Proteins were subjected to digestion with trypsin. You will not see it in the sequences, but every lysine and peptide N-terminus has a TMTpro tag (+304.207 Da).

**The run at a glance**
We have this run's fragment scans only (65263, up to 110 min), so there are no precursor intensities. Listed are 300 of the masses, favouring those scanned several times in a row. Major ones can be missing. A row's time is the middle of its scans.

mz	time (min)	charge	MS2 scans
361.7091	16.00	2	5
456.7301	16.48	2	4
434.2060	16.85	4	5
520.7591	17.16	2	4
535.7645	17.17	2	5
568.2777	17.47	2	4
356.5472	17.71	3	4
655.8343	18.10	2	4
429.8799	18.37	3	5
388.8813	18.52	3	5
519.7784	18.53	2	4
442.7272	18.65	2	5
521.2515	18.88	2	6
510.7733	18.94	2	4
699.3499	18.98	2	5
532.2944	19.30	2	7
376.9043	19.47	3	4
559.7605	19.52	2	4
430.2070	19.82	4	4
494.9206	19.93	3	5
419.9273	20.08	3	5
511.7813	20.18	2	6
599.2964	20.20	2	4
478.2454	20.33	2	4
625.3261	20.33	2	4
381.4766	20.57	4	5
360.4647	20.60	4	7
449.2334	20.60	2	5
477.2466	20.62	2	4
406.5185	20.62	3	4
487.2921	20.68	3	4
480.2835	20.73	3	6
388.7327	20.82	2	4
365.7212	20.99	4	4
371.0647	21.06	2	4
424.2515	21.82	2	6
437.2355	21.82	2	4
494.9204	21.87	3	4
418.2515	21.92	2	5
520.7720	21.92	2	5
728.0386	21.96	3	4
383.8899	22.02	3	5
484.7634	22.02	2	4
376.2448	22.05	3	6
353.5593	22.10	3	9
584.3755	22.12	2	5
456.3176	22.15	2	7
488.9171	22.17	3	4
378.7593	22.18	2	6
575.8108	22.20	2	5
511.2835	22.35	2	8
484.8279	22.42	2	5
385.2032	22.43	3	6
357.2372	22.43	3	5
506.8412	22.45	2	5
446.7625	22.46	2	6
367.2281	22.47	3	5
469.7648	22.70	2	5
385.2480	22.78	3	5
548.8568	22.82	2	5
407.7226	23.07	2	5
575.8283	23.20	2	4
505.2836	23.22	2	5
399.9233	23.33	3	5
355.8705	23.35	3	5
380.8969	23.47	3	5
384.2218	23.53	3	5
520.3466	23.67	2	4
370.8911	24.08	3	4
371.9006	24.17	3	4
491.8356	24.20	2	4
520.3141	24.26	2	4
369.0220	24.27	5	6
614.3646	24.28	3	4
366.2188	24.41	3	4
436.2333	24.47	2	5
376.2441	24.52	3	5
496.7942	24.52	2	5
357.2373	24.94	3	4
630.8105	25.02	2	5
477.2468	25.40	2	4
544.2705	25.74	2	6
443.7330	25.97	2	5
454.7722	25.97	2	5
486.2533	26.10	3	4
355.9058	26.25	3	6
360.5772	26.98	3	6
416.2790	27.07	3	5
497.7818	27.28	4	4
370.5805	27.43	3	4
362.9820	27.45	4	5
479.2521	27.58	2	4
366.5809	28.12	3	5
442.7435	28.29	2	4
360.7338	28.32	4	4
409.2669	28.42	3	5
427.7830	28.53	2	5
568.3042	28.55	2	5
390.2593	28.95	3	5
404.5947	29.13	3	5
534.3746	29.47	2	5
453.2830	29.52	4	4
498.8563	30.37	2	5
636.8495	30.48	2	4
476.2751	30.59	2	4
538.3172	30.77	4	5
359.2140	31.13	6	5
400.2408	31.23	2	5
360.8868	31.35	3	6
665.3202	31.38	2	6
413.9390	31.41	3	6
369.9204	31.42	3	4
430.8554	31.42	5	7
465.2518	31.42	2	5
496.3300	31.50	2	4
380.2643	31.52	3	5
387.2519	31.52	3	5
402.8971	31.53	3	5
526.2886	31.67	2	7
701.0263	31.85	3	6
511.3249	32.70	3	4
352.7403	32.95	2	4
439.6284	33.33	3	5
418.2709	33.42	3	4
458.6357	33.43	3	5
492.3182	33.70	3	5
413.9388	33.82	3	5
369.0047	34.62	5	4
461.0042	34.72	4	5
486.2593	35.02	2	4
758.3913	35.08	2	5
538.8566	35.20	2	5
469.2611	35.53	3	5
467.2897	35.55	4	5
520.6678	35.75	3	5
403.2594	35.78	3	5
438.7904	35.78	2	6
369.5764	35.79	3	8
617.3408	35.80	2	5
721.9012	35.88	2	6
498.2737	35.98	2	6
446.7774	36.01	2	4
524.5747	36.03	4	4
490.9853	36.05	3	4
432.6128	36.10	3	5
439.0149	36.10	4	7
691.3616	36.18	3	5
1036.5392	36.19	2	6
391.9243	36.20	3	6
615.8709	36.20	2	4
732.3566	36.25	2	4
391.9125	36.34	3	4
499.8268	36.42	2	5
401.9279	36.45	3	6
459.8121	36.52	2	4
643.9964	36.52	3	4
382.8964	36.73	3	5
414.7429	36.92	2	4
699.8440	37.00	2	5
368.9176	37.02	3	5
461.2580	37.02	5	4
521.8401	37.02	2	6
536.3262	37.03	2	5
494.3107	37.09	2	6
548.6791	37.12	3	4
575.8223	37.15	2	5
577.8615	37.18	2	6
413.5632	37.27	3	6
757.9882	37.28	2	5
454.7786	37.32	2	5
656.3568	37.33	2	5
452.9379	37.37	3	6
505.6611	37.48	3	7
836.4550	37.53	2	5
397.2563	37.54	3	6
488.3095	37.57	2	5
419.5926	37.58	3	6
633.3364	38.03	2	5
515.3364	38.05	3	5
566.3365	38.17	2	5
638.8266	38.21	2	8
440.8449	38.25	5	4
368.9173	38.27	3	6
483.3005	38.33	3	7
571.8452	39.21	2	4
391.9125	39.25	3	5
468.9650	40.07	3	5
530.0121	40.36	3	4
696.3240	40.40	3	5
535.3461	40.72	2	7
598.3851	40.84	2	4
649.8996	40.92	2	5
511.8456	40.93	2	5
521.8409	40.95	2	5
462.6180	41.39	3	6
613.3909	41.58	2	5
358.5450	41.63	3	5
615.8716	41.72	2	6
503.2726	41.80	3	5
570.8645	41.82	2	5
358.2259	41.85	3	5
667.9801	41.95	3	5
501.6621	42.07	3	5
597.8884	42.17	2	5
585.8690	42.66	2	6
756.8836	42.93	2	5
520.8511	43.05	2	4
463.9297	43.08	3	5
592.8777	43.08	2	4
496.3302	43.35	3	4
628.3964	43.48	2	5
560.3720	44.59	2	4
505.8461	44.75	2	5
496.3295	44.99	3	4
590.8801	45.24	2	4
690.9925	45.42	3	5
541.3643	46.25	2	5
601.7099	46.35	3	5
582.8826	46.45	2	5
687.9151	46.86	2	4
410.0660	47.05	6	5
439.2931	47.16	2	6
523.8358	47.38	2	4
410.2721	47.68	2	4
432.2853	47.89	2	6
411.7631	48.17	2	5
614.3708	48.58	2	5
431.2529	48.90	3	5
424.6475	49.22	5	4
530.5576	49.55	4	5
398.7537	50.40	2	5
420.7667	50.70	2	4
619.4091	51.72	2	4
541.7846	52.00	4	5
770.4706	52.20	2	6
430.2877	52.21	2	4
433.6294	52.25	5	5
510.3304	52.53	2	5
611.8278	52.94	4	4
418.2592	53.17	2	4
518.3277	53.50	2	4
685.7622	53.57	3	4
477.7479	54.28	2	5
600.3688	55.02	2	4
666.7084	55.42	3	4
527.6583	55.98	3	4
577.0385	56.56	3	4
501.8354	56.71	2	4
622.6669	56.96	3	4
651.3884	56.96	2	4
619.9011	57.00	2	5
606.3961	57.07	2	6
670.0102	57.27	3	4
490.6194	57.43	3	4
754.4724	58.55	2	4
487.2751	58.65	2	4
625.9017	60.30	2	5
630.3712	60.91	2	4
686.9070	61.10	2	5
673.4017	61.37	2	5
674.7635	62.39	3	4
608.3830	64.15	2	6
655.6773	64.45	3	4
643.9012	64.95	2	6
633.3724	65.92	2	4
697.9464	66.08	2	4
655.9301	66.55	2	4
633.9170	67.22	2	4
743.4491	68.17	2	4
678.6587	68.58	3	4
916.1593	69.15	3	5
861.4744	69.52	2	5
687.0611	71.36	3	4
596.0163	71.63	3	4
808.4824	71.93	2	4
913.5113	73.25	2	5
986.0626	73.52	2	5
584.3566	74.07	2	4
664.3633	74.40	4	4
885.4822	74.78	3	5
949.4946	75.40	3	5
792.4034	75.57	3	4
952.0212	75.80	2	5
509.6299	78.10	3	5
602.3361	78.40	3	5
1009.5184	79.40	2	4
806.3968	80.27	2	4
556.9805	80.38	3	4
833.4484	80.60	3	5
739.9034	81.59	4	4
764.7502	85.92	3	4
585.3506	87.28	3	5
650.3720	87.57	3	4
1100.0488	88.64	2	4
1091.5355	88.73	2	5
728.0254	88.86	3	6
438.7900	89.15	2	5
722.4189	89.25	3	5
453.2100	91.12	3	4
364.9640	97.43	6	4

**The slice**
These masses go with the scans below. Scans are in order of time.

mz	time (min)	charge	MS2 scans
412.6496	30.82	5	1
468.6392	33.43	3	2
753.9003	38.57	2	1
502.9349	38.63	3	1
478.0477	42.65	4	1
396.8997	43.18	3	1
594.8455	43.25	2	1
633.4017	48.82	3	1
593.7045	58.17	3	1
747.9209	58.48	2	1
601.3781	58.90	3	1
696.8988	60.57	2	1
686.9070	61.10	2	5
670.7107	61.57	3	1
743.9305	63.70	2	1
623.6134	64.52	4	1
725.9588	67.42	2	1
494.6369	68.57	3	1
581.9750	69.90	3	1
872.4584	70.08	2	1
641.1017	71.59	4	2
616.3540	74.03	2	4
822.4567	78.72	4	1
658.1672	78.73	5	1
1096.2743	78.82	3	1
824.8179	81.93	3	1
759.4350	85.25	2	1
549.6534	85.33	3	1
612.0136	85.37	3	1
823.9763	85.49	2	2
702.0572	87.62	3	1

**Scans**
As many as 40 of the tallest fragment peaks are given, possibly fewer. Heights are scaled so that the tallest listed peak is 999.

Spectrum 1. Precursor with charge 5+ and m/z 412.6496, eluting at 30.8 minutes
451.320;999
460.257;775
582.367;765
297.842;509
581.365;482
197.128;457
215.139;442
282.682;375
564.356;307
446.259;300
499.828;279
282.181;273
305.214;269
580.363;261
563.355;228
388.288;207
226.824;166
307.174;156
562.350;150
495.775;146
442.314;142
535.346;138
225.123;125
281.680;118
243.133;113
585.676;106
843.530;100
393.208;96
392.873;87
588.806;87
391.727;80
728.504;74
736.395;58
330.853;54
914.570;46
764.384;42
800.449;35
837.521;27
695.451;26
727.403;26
Plausible peptides:
  TYRGHAADKK, 0.99
Labelled peaks:
305.214: tag ion
307.174: b5^3+
330.853: b6^3+
391.727: b4^2+
392.873: b8^3+
393.208: b8^3+ 13C
442.314: y2^2+
451.320: y1
460.257: b5^2+
495.775: b6^2+
499.828: y3^2+
535.346: y4^2+
562.350: y5-NH3^2+
588.806: b8^2+

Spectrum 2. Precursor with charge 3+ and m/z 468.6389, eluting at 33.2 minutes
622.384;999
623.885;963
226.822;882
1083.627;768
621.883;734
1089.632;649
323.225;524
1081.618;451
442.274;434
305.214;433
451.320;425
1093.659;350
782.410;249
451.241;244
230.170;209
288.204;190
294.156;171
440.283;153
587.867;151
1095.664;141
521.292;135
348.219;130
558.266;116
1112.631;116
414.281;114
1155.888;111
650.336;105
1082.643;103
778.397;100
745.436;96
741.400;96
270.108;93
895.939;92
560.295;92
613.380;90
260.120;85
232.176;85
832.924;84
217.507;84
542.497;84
Plausible peptides: unidentified

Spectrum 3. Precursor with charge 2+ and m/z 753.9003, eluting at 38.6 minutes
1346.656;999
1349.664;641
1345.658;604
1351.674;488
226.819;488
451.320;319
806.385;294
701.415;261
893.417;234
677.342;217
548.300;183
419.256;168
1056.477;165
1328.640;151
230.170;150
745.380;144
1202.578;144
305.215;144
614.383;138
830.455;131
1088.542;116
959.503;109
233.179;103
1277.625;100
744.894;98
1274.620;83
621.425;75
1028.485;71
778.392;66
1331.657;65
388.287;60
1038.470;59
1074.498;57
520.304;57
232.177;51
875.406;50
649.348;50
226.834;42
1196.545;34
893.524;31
Plausible peptides:
  NEEESYK, 0.99
Labelled peaks:
305.215: tag ion
419.256: b1
451.320: y1
520.304: a2
548.300: b2
614.383: y2
649.348: a3
677.342: b3
701.415: y3
744.894: parent-H2O^2+
745.380: parent-NH3^2+
778.392: a4
806.385: b4
830.455: y4
875.406: b5-H2O
893.417: b5
959.503: y5
1028.485: a6
1038.470: b6-H2O
1056.477: b6
1088.542: y6

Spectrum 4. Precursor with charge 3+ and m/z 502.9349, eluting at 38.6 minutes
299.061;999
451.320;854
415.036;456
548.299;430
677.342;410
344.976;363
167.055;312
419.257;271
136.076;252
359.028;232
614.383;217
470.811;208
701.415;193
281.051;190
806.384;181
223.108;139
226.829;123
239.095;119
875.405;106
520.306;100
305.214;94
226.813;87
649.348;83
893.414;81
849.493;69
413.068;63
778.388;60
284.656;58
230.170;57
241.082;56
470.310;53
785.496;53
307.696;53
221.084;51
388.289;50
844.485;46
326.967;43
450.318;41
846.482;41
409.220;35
Same neutral mass as scan 3, at another charge and at about the same time. Shared peaks include that scan's b1, b2, b3, b4, b5, y1, y2 and y3.
Plausible peptides:
  NEEESYK, 0.99
Labelled peaks:
136.076: imm. Y
305.214: tag ion
307.696: y2^2+
419.257: b1
451.320: y1
520.306: a2
548.299: b2
614.383: y2
649.348: a3
677.342: b3
701.415: y3
778.388: a4
806.384: b4
875.405: b5-H2O
893.414: b5

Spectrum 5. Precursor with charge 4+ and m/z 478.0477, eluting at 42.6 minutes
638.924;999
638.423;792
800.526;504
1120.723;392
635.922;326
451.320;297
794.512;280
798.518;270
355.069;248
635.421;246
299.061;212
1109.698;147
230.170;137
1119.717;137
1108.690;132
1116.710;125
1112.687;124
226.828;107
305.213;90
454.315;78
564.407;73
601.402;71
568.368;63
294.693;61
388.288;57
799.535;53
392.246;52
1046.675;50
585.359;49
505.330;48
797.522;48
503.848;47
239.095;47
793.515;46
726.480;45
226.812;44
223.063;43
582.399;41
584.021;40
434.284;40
Plausible peptides:
  KGIVEEGHK, 0.90
Labelled peaks:
294.693: y2^2+
305.213: tag ion
451.320: y1
454.315: b3^2+
503.848: b4^2+
568.368: b5^2+

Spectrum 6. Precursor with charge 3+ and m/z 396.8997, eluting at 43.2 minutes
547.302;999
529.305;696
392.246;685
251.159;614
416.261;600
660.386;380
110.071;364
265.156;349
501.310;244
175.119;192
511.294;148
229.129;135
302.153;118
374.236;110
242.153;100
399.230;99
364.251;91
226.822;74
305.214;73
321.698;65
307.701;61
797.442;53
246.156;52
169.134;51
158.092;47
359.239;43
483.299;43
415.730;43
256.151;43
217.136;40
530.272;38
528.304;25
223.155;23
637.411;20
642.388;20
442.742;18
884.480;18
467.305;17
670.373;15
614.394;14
Plausible peptides:
  SHLMGIAR, 0.99
Labelled peaks:
110.071: imm. H
158.092: y1-NH3
175.119: y1
229.129: y2-NH3
246.156: y2
256.151: b2-H2O^2+
265.156: b2^2+
302.153: int(LMG)
305.214: tag ion
321.698: b3^2+
359.239: y3
364.251: a1
392.246: b1
399.230: y7^2+
415.730: b5^2+
416.261: y4
501.310: a2
511.294: b2-H2O
529.305: b2
530.272: y5-NH3
547.302: y5
614.394: a3
642.388: b3
660.386: y6
797.442: y7

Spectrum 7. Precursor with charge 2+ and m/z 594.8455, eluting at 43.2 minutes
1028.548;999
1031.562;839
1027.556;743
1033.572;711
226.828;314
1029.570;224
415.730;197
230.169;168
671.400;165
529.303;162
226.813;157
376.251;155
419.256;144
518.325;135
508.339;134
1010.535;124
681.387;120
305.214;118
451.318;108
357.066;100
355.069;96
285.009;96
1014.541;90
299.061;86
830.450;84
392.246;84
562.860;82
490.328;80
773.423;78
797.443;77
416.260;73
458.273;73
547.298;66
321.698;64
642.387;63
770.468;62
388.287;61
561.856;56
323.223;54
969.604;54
Same neutral mass as scan 6, in a different charge state and at about the same time. Shared peaks include scan 6's b1, b2, b3, b5^2+, y4, y5 and y7.
Plausible peptides:
  SHLMGIAR, 0.90
Labelled peaks:
305.214: tag ion
392.246: b1
415.730: b5^2+
416.260: y4
529.303: b2
547.298: y5
642.387: b3
773.423: b4
797.443: y7
830.450: b5

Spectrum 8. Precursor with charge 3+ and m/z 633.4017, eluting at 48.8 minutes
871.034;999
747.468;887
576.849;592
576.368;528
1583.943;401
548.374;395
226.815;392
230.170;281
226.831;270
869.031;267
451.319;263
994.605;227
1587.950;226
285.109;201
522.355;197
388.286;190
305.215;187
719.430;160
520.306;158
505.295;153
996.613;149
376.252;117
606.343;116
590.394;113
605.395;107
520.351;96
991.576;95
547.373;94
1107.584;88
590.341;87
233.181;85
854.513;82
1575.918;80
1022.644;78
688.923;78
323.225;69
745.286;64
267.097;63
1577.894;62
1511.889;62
Plausible peptides:
  AETLKPQAK, 0.99
Labelled peaks:
305.215: tag ion
376.252: b1
451.319: y1
505.295: b2
522.355: y2
576.368: b5^2+
590.394: y5^2+
606.343: b3
688.923: b7^2+
719.430: b4
747.468: y4

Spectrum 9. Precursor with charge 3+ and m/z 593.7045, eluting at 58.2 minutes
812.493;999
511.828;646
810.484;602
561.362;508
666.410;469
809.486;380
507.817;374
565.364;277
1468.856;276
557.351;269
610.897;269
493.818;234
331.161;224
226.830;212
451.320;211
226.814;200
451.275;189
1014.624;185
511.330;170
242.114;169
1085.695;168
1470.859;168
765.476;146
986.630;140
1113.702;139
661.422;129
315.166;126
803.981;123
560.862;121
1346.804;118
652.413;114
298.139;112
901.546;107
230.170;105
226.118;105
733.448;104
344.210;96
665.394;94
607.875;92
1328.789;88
Plausible peptides:
  RPEITLVTNK, 0.99
Labelled peaks:
315.166: int(VTN)
344.210: b3^2+
451.275: b5^2+
451.320: y1
507.817: b6^2+
557.351: b7^2+
565.364: y2
607.875: b8^2+
666.410: y3
765.476: y4
901.546: b5
986.630: a6
1014.624: b6
1085.695: a7
1113.702: b7
1328.789: b9

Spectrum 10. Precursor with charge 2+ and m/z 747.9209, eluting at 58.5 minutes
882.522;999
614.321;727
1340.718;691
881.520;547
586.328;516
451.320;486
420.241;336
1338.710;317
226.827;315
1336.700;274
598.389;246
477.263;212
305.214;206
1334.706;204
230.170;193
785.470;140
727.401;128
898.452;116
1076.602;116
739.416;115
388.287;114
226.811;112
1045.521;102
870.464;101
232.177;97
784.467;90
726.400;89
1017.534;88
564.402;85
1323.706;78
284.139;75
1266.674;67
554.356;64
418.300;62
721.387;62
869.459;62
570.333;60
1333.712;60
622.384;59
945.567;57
Plausible peptides:
  DGHPWFK, 0.99
Labelled peaks:
305.214: tag ion
420.241: b1
451.320: y1
477.263: b2
586.328: a3
598.389: y2
614.321: b3
784.467: y3
881.520: y4

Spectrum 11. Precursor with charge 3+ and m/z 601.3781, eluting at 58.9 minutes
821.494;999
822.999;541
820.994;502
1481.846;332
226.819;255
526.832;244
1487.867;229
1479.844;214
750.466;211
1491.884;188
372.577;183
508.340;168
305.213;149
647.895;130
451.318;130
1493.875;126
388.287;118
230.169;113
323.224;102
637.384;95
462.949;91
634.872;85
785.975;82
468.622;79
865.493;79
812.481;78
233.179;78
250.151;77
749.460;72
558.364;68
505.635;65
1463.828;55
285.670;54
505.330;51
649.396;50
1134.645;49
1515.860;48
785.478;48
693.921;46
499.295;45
Plausible peptides:
  SLKDLEGK, 0.70
  SIKDLEGK, 0.30
Leucine and isoleucine cannot be told apart here.
Labelled peaks (first sequence):
305.213: tag ion
451.318: y1
505.330: b2
508.340: y2
526.832: b4^2+
637.384: y3
647.895: b6^2+
649.396: y6^2+
750.466: y4
865.493: y5

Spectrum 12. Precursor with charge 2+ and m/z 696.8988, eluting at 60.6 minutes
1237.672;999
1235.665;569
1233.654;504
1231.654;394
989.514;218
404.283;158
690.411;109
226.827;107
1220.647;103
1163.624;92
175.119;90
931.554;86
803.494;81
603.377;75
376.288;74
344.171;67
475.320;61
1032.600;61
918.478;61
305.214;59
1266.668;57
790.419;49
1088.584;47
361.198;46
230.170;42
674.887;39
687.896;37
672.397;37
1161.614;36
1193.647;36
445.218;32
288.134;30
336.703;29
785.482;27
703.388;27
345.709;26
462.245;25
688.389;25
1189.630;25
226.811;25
Plausible peptides:
  VAQSLQTWR, 0.99
Labelled peaks:
175.119: y1
305.214: tag ion
344.171: y2-NH3
361.198: y2
376.288: a1
404.283: b1
445.218: y3-NH3
462.245: y3
475.320: b2
603.377: b3
672.397: b4-H2O
687.896: parent-H2O^2+
688.389: parent-NH3^2+
690.411: b4
703.388: y5
785.482: b5-H2O
790.419: y6
803.494: b5
918.478: y7
931.554: b6
989.514: y8
1032.600: b7

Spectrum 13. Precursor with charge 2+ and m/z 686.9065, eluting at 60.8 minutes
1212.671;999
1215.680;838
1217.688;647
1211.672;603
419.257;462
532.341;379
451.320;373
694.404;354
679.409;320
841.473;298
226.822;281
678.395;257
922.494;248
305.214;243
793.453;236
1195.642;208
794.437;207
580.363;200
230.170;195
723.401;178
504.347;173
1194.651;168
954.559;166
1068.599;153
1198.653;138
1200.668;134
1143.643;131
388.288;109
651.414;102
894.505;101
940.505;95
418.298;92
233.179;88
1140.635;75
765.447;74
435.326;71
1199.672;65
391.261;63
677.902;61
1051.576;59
Plausible peptides:
  NLFGDAK, 0.20
  NLGFDAK, 0.10
  anything else, 0.70
The peaks leave doubt about the order of one residue pair.
Labelled peaks (first sequence):
305.214: tag ion
391.261: a1
419.257: b1
451.320: y1
504.347: a2
532.341: b2
651.414: a3
677.902: parent-H2O^2+
678.395: parent-NH3^2+
679.409: b3
694.404: y4
841.473: y5
894.505: a6
922.494: b6
954.559: y6

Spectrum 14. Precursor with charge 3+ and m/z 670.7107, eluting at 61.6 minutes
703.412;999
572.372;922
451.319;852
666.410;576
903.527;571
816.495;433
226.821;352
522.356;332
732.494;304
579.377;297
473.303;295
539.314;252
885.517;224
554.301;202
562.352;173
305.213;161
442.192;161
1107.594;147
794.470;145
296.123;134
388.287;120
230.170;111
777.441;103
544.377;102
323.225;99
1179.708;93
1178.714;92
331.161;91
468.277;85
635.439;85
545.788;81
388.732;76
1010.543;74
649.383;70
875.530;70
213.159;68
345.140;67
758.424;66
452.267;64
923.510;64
Plausible peptides:
  PAVMLSPSEQSQK, 0.99
Labelled peaks:
305.213: tag ion
345.140: int(SEQ)
388.732: y4-H2O^2+
442.192: int(PSEQ)
451.319: y1
473.303: b2
544.377: a3
545.788: y7-NH3^2+
554.301: y7^2+
562.352: y2-NH3
572.372: b3
579.377: y2
649.383: y3-NH3
666.410: y3
703.412: b4
777.441: y4-NH3
794.470: y4
816.495: b5
875.530: a6
885.517: b6-H2O
903.527: b6
923.510: y5
1010.543: y6
1107.594: y7

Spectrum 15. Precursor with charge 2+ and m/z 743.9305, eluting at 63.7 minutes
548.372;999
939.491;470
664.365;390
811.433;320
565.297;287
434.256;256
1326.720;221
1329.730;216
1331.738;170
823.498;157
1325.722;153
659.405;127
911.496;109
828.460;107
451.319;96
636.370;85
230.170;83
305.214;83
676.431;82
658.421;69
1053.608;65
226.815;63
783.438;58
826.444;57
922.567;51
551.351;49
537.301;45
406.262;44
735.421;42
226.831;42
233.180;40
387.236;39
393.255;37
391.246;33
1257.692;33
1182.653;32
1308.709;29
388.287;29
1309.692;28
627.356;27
Plausible peptides:
  EMVFQPK, 0.99
Labelled peaks:
305.214: tag ion
406.262: a1
434.256: b1
451.319: y1
537.301: a2
548.372: y2
565.297: b2
636.370: a3
658.421: y3-H2O
659.405: y3-NH3
664.365: b3
676.431: y3
735.421: parent-NH3^2+
783.438: a4
811.433: b4
823.498: y4
911.496: a5
922.567: y5
939.491: b5
1053.608: y6

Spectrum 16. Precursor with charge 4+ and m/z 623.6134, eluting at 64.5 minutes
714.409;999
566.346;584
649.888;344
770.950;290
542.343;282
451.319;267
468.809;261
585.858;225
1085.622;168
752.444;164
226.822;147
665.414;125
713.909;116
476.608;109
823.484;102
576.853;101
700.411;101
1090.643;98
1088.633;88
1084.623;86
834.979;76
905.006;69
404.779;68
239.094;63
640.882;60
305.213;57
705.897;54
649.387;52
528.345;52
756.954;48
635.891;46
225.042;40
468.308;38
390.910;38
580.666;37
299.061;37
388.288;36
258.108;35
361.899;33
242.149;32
Plausible peptides:
  KAQFSQELQASVDK, 0.99
Labelled peaks:
242.149: int(LQ)
258.108: int(QE)
305.213: tag ion
404.779: b2^2+
451.319: y1
468.809: b3^2+
542.343: b4^2+
566.346: y2
576.853: b5-H2O^2+
585.858: b5^2+
640.882: b6-H2O^2+
649.888: b6^2+
665.414: y3
705.897: b7-NH3^2+
714.409: b7^2+
752.444: y4
770.950: b8^2+
823.484: y5
834.979: b9^2+
905.006: b11-H2O^2+

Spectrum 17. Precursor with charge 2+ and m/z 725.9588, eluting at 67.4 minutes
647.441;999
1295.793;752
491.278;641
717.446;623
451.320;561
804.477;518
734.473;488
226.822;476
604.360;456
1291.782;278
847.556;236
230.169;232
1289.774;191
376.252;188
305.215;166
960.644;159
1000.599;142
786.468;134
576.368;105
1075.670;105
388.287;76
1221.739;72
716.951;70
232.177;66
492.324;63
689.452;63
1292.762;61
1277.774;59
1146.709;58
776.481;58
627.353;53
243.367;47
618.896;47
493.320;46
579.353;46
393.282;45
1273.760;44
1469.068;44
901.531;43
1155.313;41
Plausible peptides:
  ADILSPVK, 0.99
Labelled peaks:
305.215: tag ion
376.252: b1
451.320: y1
491.278: b2
576.368: a3
604.360: b3
647.441: y3
689.452: a4
716.951: parent-H2O^2+
717.446: b4
734.473: y4
776.481: a5
786.468: b5-H2O
804.477: b5
847.556: y5
901.531: b6
960.644: y6
1000.599: b7
1075.670: y7

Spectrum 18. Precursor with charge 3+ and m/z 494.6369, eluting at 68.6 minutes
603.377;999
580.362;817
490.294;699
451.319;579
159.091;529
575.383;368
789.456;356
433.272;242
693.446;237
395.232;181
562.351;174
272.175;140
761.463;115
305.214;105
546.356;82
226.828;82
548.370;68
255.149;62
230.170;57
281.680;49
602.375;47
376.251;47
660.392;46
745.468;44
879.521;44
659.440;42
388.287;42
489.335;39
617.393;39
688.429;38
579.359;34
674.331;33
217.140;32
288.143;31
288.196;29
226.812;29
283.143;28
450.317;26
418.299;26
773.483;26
Plausible peptides:
  QGIWIEK, 0.99
Labelled peaks:
159.091: imm. W
281.680: y2-H2O^2+
305.214: tag ion
433.272: b1
451.319: y1
490.294: b2
562.351: y2-H2O
575.383: a3
580.362: y2
603.377: b3
693.446: y3
761.463: a4
789.456: b4
879.521: y4

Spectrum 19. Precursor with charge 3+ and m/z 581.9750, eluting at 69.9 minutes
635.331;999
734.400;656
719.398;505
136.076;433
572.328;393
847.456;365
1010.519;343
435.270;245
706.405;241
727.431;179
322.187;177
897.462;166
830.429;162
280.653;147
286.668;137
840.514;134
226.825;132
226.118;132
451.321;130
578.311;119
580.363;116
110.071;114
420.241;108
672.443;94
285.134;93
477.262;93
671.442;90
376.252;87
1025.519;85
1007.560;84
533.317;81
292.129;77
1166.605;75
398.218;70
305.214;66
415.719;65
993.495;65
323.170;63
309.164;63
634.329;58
Plausible peptides:
  DGTGVYQFHIFR, 0.99
Labelled peaks:
110.071: imm. H
136.076: imm. Y
285.134: int(FH)
286.668: y4^2+
292.129: int(YQ)
305.214: tag ion
322.187: y2
398.218: int(FHI)
415.719: y6-NH3^2+
420.241: b1
435.270: y3
477.262: b2
572.328: y4
578.311: b3
634.329: y10^2+
635.331: b4
706.405: a5
719.398: y5
734.400: b5
830.429: y6-NH3
847.456: y6
897.462: b6
993.495: y7-NH3
1010.519: y7
1025.519: b7
1166.605: y9

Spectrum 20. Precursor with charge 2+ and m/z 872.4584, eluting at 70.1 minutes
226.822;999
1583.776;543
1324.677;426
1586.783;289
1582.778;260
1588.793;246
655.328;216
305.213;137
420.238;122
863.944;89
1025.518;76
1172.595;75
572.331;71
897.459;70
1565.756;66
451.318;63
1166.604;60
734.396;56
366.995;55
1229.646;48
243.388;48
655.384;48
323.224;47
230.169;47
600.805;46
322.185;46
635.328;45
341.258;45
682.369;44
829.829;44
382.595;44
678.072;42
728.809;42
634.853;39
The same neutral mass as scan 19, in a different charge state and at about the same time. The peaks in common include that scan's b1, b4, b5, b6, b7, y2, y4 and y9.
Plausible peptides:
  DGTGVYQFHIFR, 0.99
Labelled peaks:
305.213: tag ion
322.185: y2
420.238: b1
572.331: y4
635.328: b4
655.328: b9^2+
734.396: b5
863.944: parent-NH3^2+
897.459: b6
1025.518: b7
1166.604: y9
1172.595: b8
1324.677: y11

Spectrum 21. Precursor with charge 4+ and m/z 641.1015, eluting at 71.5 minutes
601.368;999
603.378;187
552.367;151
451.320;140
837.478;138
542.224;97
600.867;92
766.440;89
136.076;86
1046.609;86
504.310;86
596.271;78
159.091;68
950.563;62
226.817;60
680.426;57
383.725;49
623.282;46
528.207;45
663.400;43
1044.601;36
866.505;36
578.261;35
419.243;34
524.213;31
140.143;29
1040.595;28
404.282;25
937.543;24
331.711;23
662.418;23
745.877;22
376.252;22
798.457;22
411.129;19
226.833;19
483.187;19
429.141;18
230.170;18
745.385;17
Plausible peptides:
  AQVYALNTSDGTVAWQTK, 0.99
Labelled peaks:
136.076: imm. Y
159.091: imm. W
331.711: y3-H2O^2+
376.252: b1
451.320: y1
504.310: b2
552.367: y2
603.378: b3
662.418: y3-H2O
663.400: y3-NH3
680.426: y3
766.440: b4
837.478: b5
866.505: y4
937.543: y5
950.563: b6

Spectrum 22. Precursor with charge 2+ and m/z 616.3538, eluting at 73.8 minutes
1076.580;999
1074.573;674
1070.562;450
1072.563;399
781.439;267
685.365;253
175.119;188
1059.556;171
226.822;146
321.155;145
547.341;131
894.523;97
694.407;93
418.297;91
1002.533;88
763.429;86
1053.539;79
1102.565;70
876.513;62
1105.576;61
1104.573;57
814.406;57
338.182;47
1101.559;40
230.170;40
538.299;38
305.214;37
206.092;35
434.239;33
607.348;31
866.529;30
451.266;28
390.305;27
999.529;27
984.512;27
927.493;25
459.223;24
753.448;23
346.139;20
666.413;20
Plausible peptides:
  LEFSIYR, 0.99
Labelled peaks:
175.119: y1
305.214: tag ion
321.155: y2-NH3
338.182: y2
390.305: a1
418.297: b1
434.239: y3-NH3
451.266: y3
538.299: y4
547.341: b2
607.348: parent-H2O^2+
666.413: a3
685.365: y5
694.407: b3
753.448: a4
763.429: b4-H2O
781.439: b4
814.406: y6
866.529: a5
876.513: b5-H2O
894.523: b5

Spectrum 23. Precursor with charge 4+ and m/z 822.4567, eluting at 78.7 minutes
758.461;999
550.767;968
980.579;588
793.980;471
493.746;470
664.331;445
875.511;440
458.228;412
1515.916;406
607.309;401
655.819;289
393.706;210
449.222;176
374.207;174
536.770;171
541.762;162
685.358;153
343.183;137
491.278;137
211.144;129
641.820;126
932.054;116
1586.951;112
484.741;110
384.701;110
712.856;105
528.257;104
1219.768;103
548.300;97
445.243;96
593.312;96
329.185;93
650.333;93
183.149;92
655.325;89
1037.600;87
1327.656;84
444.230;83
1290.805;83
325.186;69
Plausible peptides:
  ADGHTEANLNPLYAPQAGELLSLKR, 0.99
Labelled peaks:
183.149: int(PL-CO)
211.144: int(PL)
325.186: int(LNP)
343.183: b4^2+
374.207: int(PLY)
384.701: b5-H2O^2+
393.706: b5^2+
445.243: int(PLYA)
449.222: b6-H2O^2+
458.228: b6^2+
484.741: b7-H2O^2+
491.278: b2
493.746: b7^2+
541.762: b8-H2O^2+
548.300: b3
550.767: b8^2+
607.309: b9^2+
655.325: b10-H2O^2+
655.819: b10-NH3^2+
664.331: b10^2+
685.358: b4
712.856: b11^2+
758.461: y11^2+
793.980: y12^2+
875.511: y13^2+
932.054: y14^2+
980.579: y15^2+
1037.600: y16^2+
1219.768: y8
1290.805: y9
1327.656: b10
1515.916: y11
1586.951: y12

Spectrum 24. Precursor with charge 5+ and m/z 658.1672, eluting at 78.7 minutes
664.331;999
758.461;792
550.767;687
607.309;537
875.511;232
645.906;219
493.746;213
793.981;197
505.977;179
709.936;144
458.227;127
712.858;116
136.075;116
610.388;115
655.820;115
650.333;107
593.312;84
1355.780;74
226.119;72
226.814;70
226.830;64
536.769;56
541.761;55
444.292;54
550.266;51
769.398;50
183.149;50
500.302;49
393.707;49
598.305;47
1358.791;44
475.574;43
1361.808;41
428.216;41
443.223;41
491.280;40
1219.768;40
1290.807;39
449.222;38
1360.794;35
Same neutral mass as scan 23, at another charge and at about the same time. Shared peaks include scan 23's b9^2+, b10^2+, b11^2+, y8, y9, y11^2+, y12^2+ and y13^2+.
Plausible peptides:
  ADGHTEANLNPLYAPQAGELLSLKR, 0.99
Labelled peaks:
136.075: imm. Y
226.119: int(PQ)
393.707: b5^2+
428.216: int(EANL)
449.222: b6-H2O^2+
458.227: b6^2+
491.280: b2
493.746: b7^2+
505.977: y11^3+
541.761: b8-H2O^2+
550.767: b8^2+
598.305: b9-H2O^2+
607.309: b9^2+
610.388: y8^2+
645.906: y9^2+
655.820: b10-NH3^2+
664.331: b10^2+
709.936: y10^2+
712.858: b11^2+
758.461: y11^2+
769.398: b12^2+
793.981: y12^2+
875.511: y13^2+
1219.768: y8
1290.807: y9

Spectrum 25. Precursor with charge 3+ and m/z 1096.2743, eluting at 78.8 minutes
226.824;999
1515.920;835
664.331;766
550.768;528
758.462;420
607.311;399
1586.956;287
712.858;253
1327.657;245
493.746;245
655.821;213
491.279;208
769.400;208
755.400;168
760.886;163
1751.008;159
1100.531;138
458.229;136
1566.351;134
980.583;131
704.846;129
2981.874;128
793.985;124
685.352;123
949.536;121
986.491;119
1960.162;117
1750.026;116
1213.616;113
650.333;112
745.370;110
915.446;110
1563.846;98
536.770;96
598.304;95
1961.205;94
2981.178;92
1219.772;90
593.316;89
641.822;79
Same neutral mass as scan 24, in a different charge state and at about the same time. Recurring here: scan 24's b8^2+, b9^2+, b10^2+, b11^2+, b12^2+, y8, y11^2+ and y12^2+.
Plausible peptides:
  ADGHTEANLNPLYAPQAGELLSLKR, 0.99
Labelled peaks:
458.229: b6^2+
491.279: b2
493.746: b7^2+
550.768: b8^2+
598.304: b9-H2O^2+
607.311: b9^2+
655.821: b10-NH3^2+
664.331: b10^2+
712.858: b11^2+
758.462: y11^2+
760.886: b12-NH3^2+
769.400: b12^2+
793.985: y12^2+
915.446: b6
980.583: y15^2+
986.491: b7
1100.531: b8
1213.616: b9
1219.772: y8
1327.657: b10
1515.920: y11
1586.956: y12
1750.026: y13
1960.162: y15

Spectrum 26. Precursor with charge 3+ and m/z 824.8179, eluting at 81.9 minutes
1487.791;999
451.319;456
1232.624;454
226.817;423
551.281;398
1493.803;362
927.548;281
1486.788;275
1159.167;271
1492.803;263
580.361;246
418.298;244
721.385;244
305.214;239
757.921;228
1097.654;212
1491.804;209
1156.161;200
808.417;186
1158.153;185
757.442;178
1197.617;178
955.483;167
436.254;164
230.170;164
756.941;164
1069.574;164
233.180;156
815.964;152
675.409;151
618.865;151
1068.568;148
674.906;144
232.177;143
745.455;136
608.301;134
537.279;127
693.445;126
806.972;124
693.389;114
Plausible peptides:
  EYVVKDGDVLFFK with an M+1 precursor, 0.45
  anything else, 0.55
Labelled peaks:
305.214: tag ion
451.319: y1
745.455: y3
757.921: b8^2+

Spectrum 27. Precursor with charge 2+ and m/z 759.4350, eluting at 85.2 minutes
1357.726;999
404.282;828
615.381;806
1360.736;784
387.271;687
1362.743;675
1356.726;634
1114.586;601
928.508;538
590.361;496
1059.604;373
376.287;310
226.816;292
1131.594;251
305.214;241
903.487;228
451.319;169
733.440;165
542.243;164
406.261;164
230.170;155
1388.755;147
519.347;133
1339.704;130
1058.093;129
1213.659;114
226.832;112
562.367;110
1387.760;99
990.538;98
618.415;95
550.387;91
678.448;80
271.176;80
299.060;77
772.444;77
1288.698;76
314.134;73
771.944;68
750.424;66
Plausible peptides:
  VWPTDLDVLR, 0.90
Labelled peaks:
271.176: y2-NH3
305.214: tag ion
314.134: int(PTD)
376.287: a1
387.271: y3
404.282: b1
542.243: int(PTDLD)
562.367: a2
590.361: b2
615.381: y5
750.424: parent-H2O^2+
903.487: b5
928.508: y8
1114.586: y9
1131.594: b7

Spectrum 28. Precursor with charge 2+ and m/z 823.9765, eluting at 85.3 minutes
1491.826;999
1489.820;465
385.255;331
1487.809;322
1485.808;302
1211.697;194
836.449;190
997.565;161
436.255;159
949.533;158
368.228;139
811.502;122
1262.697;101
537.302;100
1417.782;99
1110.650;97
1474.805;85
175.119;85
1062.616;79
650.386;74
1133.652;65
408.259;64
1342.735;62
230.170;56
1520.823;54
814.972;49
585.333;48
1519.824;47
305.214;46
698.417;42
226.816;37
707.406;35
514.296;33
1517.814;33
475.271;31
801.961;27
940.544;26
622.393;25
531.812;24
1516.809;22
Plausible peptides:
  MTIGEIIAEPLR, 0.99
Labelled peaks:
175.119: y1
305.214: tag ion
368.228: y3-NH3
385.255: y3
408.259: a1
436.255: b1
514.296: y4
537.302: b2
585.333: y5
622.393: a3
650.386: b3
698.417: y6
707.406: b4
811.502: y7
814.972: parent-H2O^2+
836.449: b5
940.544: y8
949.533: b6
997.565: y9
1062.616: b7
1110.650: y10
1133.652: b8
1211.697: y11
1262.697: b9

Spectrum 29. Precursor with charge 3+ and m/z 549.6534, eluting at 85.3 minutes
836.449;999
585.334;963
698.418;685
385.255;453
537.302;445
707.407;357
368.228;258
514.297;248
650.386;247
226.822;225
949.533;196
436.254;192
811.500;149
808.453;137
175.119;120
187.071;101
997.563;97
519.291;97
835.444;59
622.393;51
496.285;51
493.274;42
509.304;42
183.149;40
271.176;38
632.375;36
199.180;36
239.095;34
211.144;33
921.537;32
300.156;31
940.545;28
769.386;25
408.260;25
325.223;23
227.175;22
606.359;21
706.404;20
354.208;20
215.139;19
Same neutral mass as scan 28, at another charge and at about the same time. Recurring here: that scan's y1, y3, y4, y5, y6, y7, y8 and y9.
Plausible peptides:
  MTIGEIIAEPLR, 0.99
Labelled peaks:
175.119: y1
183.149: int(PL-CO)
187.071: int(GE)
199.180: int(II-CO)
211.144: int(PL)
215.139: int(TI)
227.175: int(II)
271.176: y2-NH3
300.156: int(IGE)
368.228: y3-NH3
385.255: y3
408.260: a1
436.254: b1
496.285: y4-H2O
509.304: a2
514.297: y4
519.291: b2-H2O
537.302: b2
585.334: y5
622.393: a3
632.375: b3-H2O
650.386: b3
698.418: y6
707.407: b4
808.453: a5
811.500: y7
836.449: b5
921.537: a6
940.545: y8
949.533: b6
997.563: y9

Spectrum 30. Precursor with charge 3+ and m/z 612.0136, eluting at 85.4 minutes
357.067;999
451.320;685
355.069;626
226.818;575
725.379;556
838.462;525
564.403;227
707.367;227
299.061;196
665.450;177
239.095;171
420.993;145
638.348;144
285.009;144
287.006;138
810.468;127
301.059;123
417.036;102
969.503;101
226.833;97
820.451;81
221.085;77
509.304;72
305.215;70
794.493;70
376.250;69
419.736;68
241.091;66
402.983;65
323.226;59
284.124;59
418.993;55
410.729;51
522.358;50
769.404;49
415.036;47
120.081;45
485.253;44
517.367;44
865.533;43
Plausible peptides:
  AFDSIMAETLK, 0.99
Labelled peaks:
120.081: imm. F
305.215: tag ion
376.250: b1
451.320: y1
564.403: y2
638.348: b3
665.450: y3
707.367: b4-H2O
725.379: b4
794.493: y4
810.468: a5
820.451: b5-H2O
838.462: b5
865.533: y5
969.503: b6

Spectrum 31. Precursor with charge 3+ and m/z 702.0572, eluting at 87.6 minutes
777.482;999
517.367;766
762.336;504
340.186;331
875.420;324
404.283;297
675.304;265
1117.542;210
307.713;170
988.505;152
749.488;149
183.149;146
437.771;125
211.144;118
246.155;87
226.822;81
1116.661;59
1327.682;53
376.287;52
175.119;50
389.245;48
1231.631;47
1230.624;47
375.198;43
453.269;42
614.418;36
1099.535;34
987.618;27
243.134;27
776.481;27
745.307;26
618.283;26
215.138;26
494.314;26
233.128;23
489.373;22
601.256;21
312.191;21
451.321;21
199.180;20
Plausible peptides:
  VIPYPIEIISGNEEAR, 0.99
Labelled peaks:
175.119: y1
183.149: int(IP-CO)
211.144: int(IP)
215.138: int(IE-CO)
243.134: int(IE)
246.155: y2
340.186: int(PIE)
375.198: y3
376.287: a1
404.283: b1
453.269: int(PIEI)
489.373: a2
517.367: b2
601.256: y5-NH3
614.418: b3
618.283: y5
675.304: y6
745.307: y7-NH3
749.488: a4
762.336: y7
777.482: b4
875.420: y8
987.618: b6
988.505: y9
1099.535: y10-H2O
1116.661: b7
1117.542: y10
1230.624: y11
1231.631: y11 13C
1327.682: y12

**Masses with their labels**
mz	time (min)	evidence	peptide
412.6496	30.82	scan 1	TYRGHAADKK
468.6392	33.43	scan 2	not assigned
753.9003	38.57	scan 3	NEEESYK
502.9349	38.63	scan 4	NEEESYK
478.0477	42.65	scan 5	KGIVEEGHK
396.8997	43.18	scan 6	SHLMGIAR
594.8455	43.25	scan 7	SHLMGIAR
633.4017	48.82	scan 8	AETLKPQAK
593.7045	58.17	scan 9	RPEITLVTNK
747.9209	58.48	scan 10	DGHPWFK
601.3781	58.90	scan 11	SLKDLEGK (I or L uncertain)
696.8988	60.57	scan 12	VAQSLQTWR
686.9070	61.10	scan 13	NLFGDAK (only a guess)
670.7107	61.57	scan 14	PAVMLSPSEQSQK
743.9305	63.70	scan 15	EMVFQPK
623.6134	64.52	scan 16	KAQFSQELQASVDK
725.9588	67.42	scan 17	ADILSPVK
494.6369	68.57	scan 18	QGIWIEK
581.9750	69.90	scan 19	DGTGVYQFHIFR
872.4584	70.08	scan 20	DGTGVYQFHIFR
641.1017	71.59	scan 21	AQVYALNTSDGTVAWQTK
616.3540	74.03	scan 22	LEFSIYR
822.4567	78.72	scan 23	ADGHTEANLNPLYAPQAGELLSLKR
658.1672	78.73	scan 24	ADGHTEANLNPLYAPQAGELLSLKR
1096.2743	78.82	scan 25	ADGHTEANLNPLYAPQAGELLSLKR
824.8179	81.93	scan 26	EYVVKDGDVLFFK with an M+1 precursor (only a guess)
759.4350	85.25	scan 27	VWPTDLDVLR
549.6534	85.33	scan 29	MTIGEIIAEPLR
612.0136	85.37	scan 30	AFDSIMAETLK
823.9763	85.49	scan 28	MTIGEIIAEPLR
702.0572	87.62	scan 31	VIPYPIEIISGNEEAR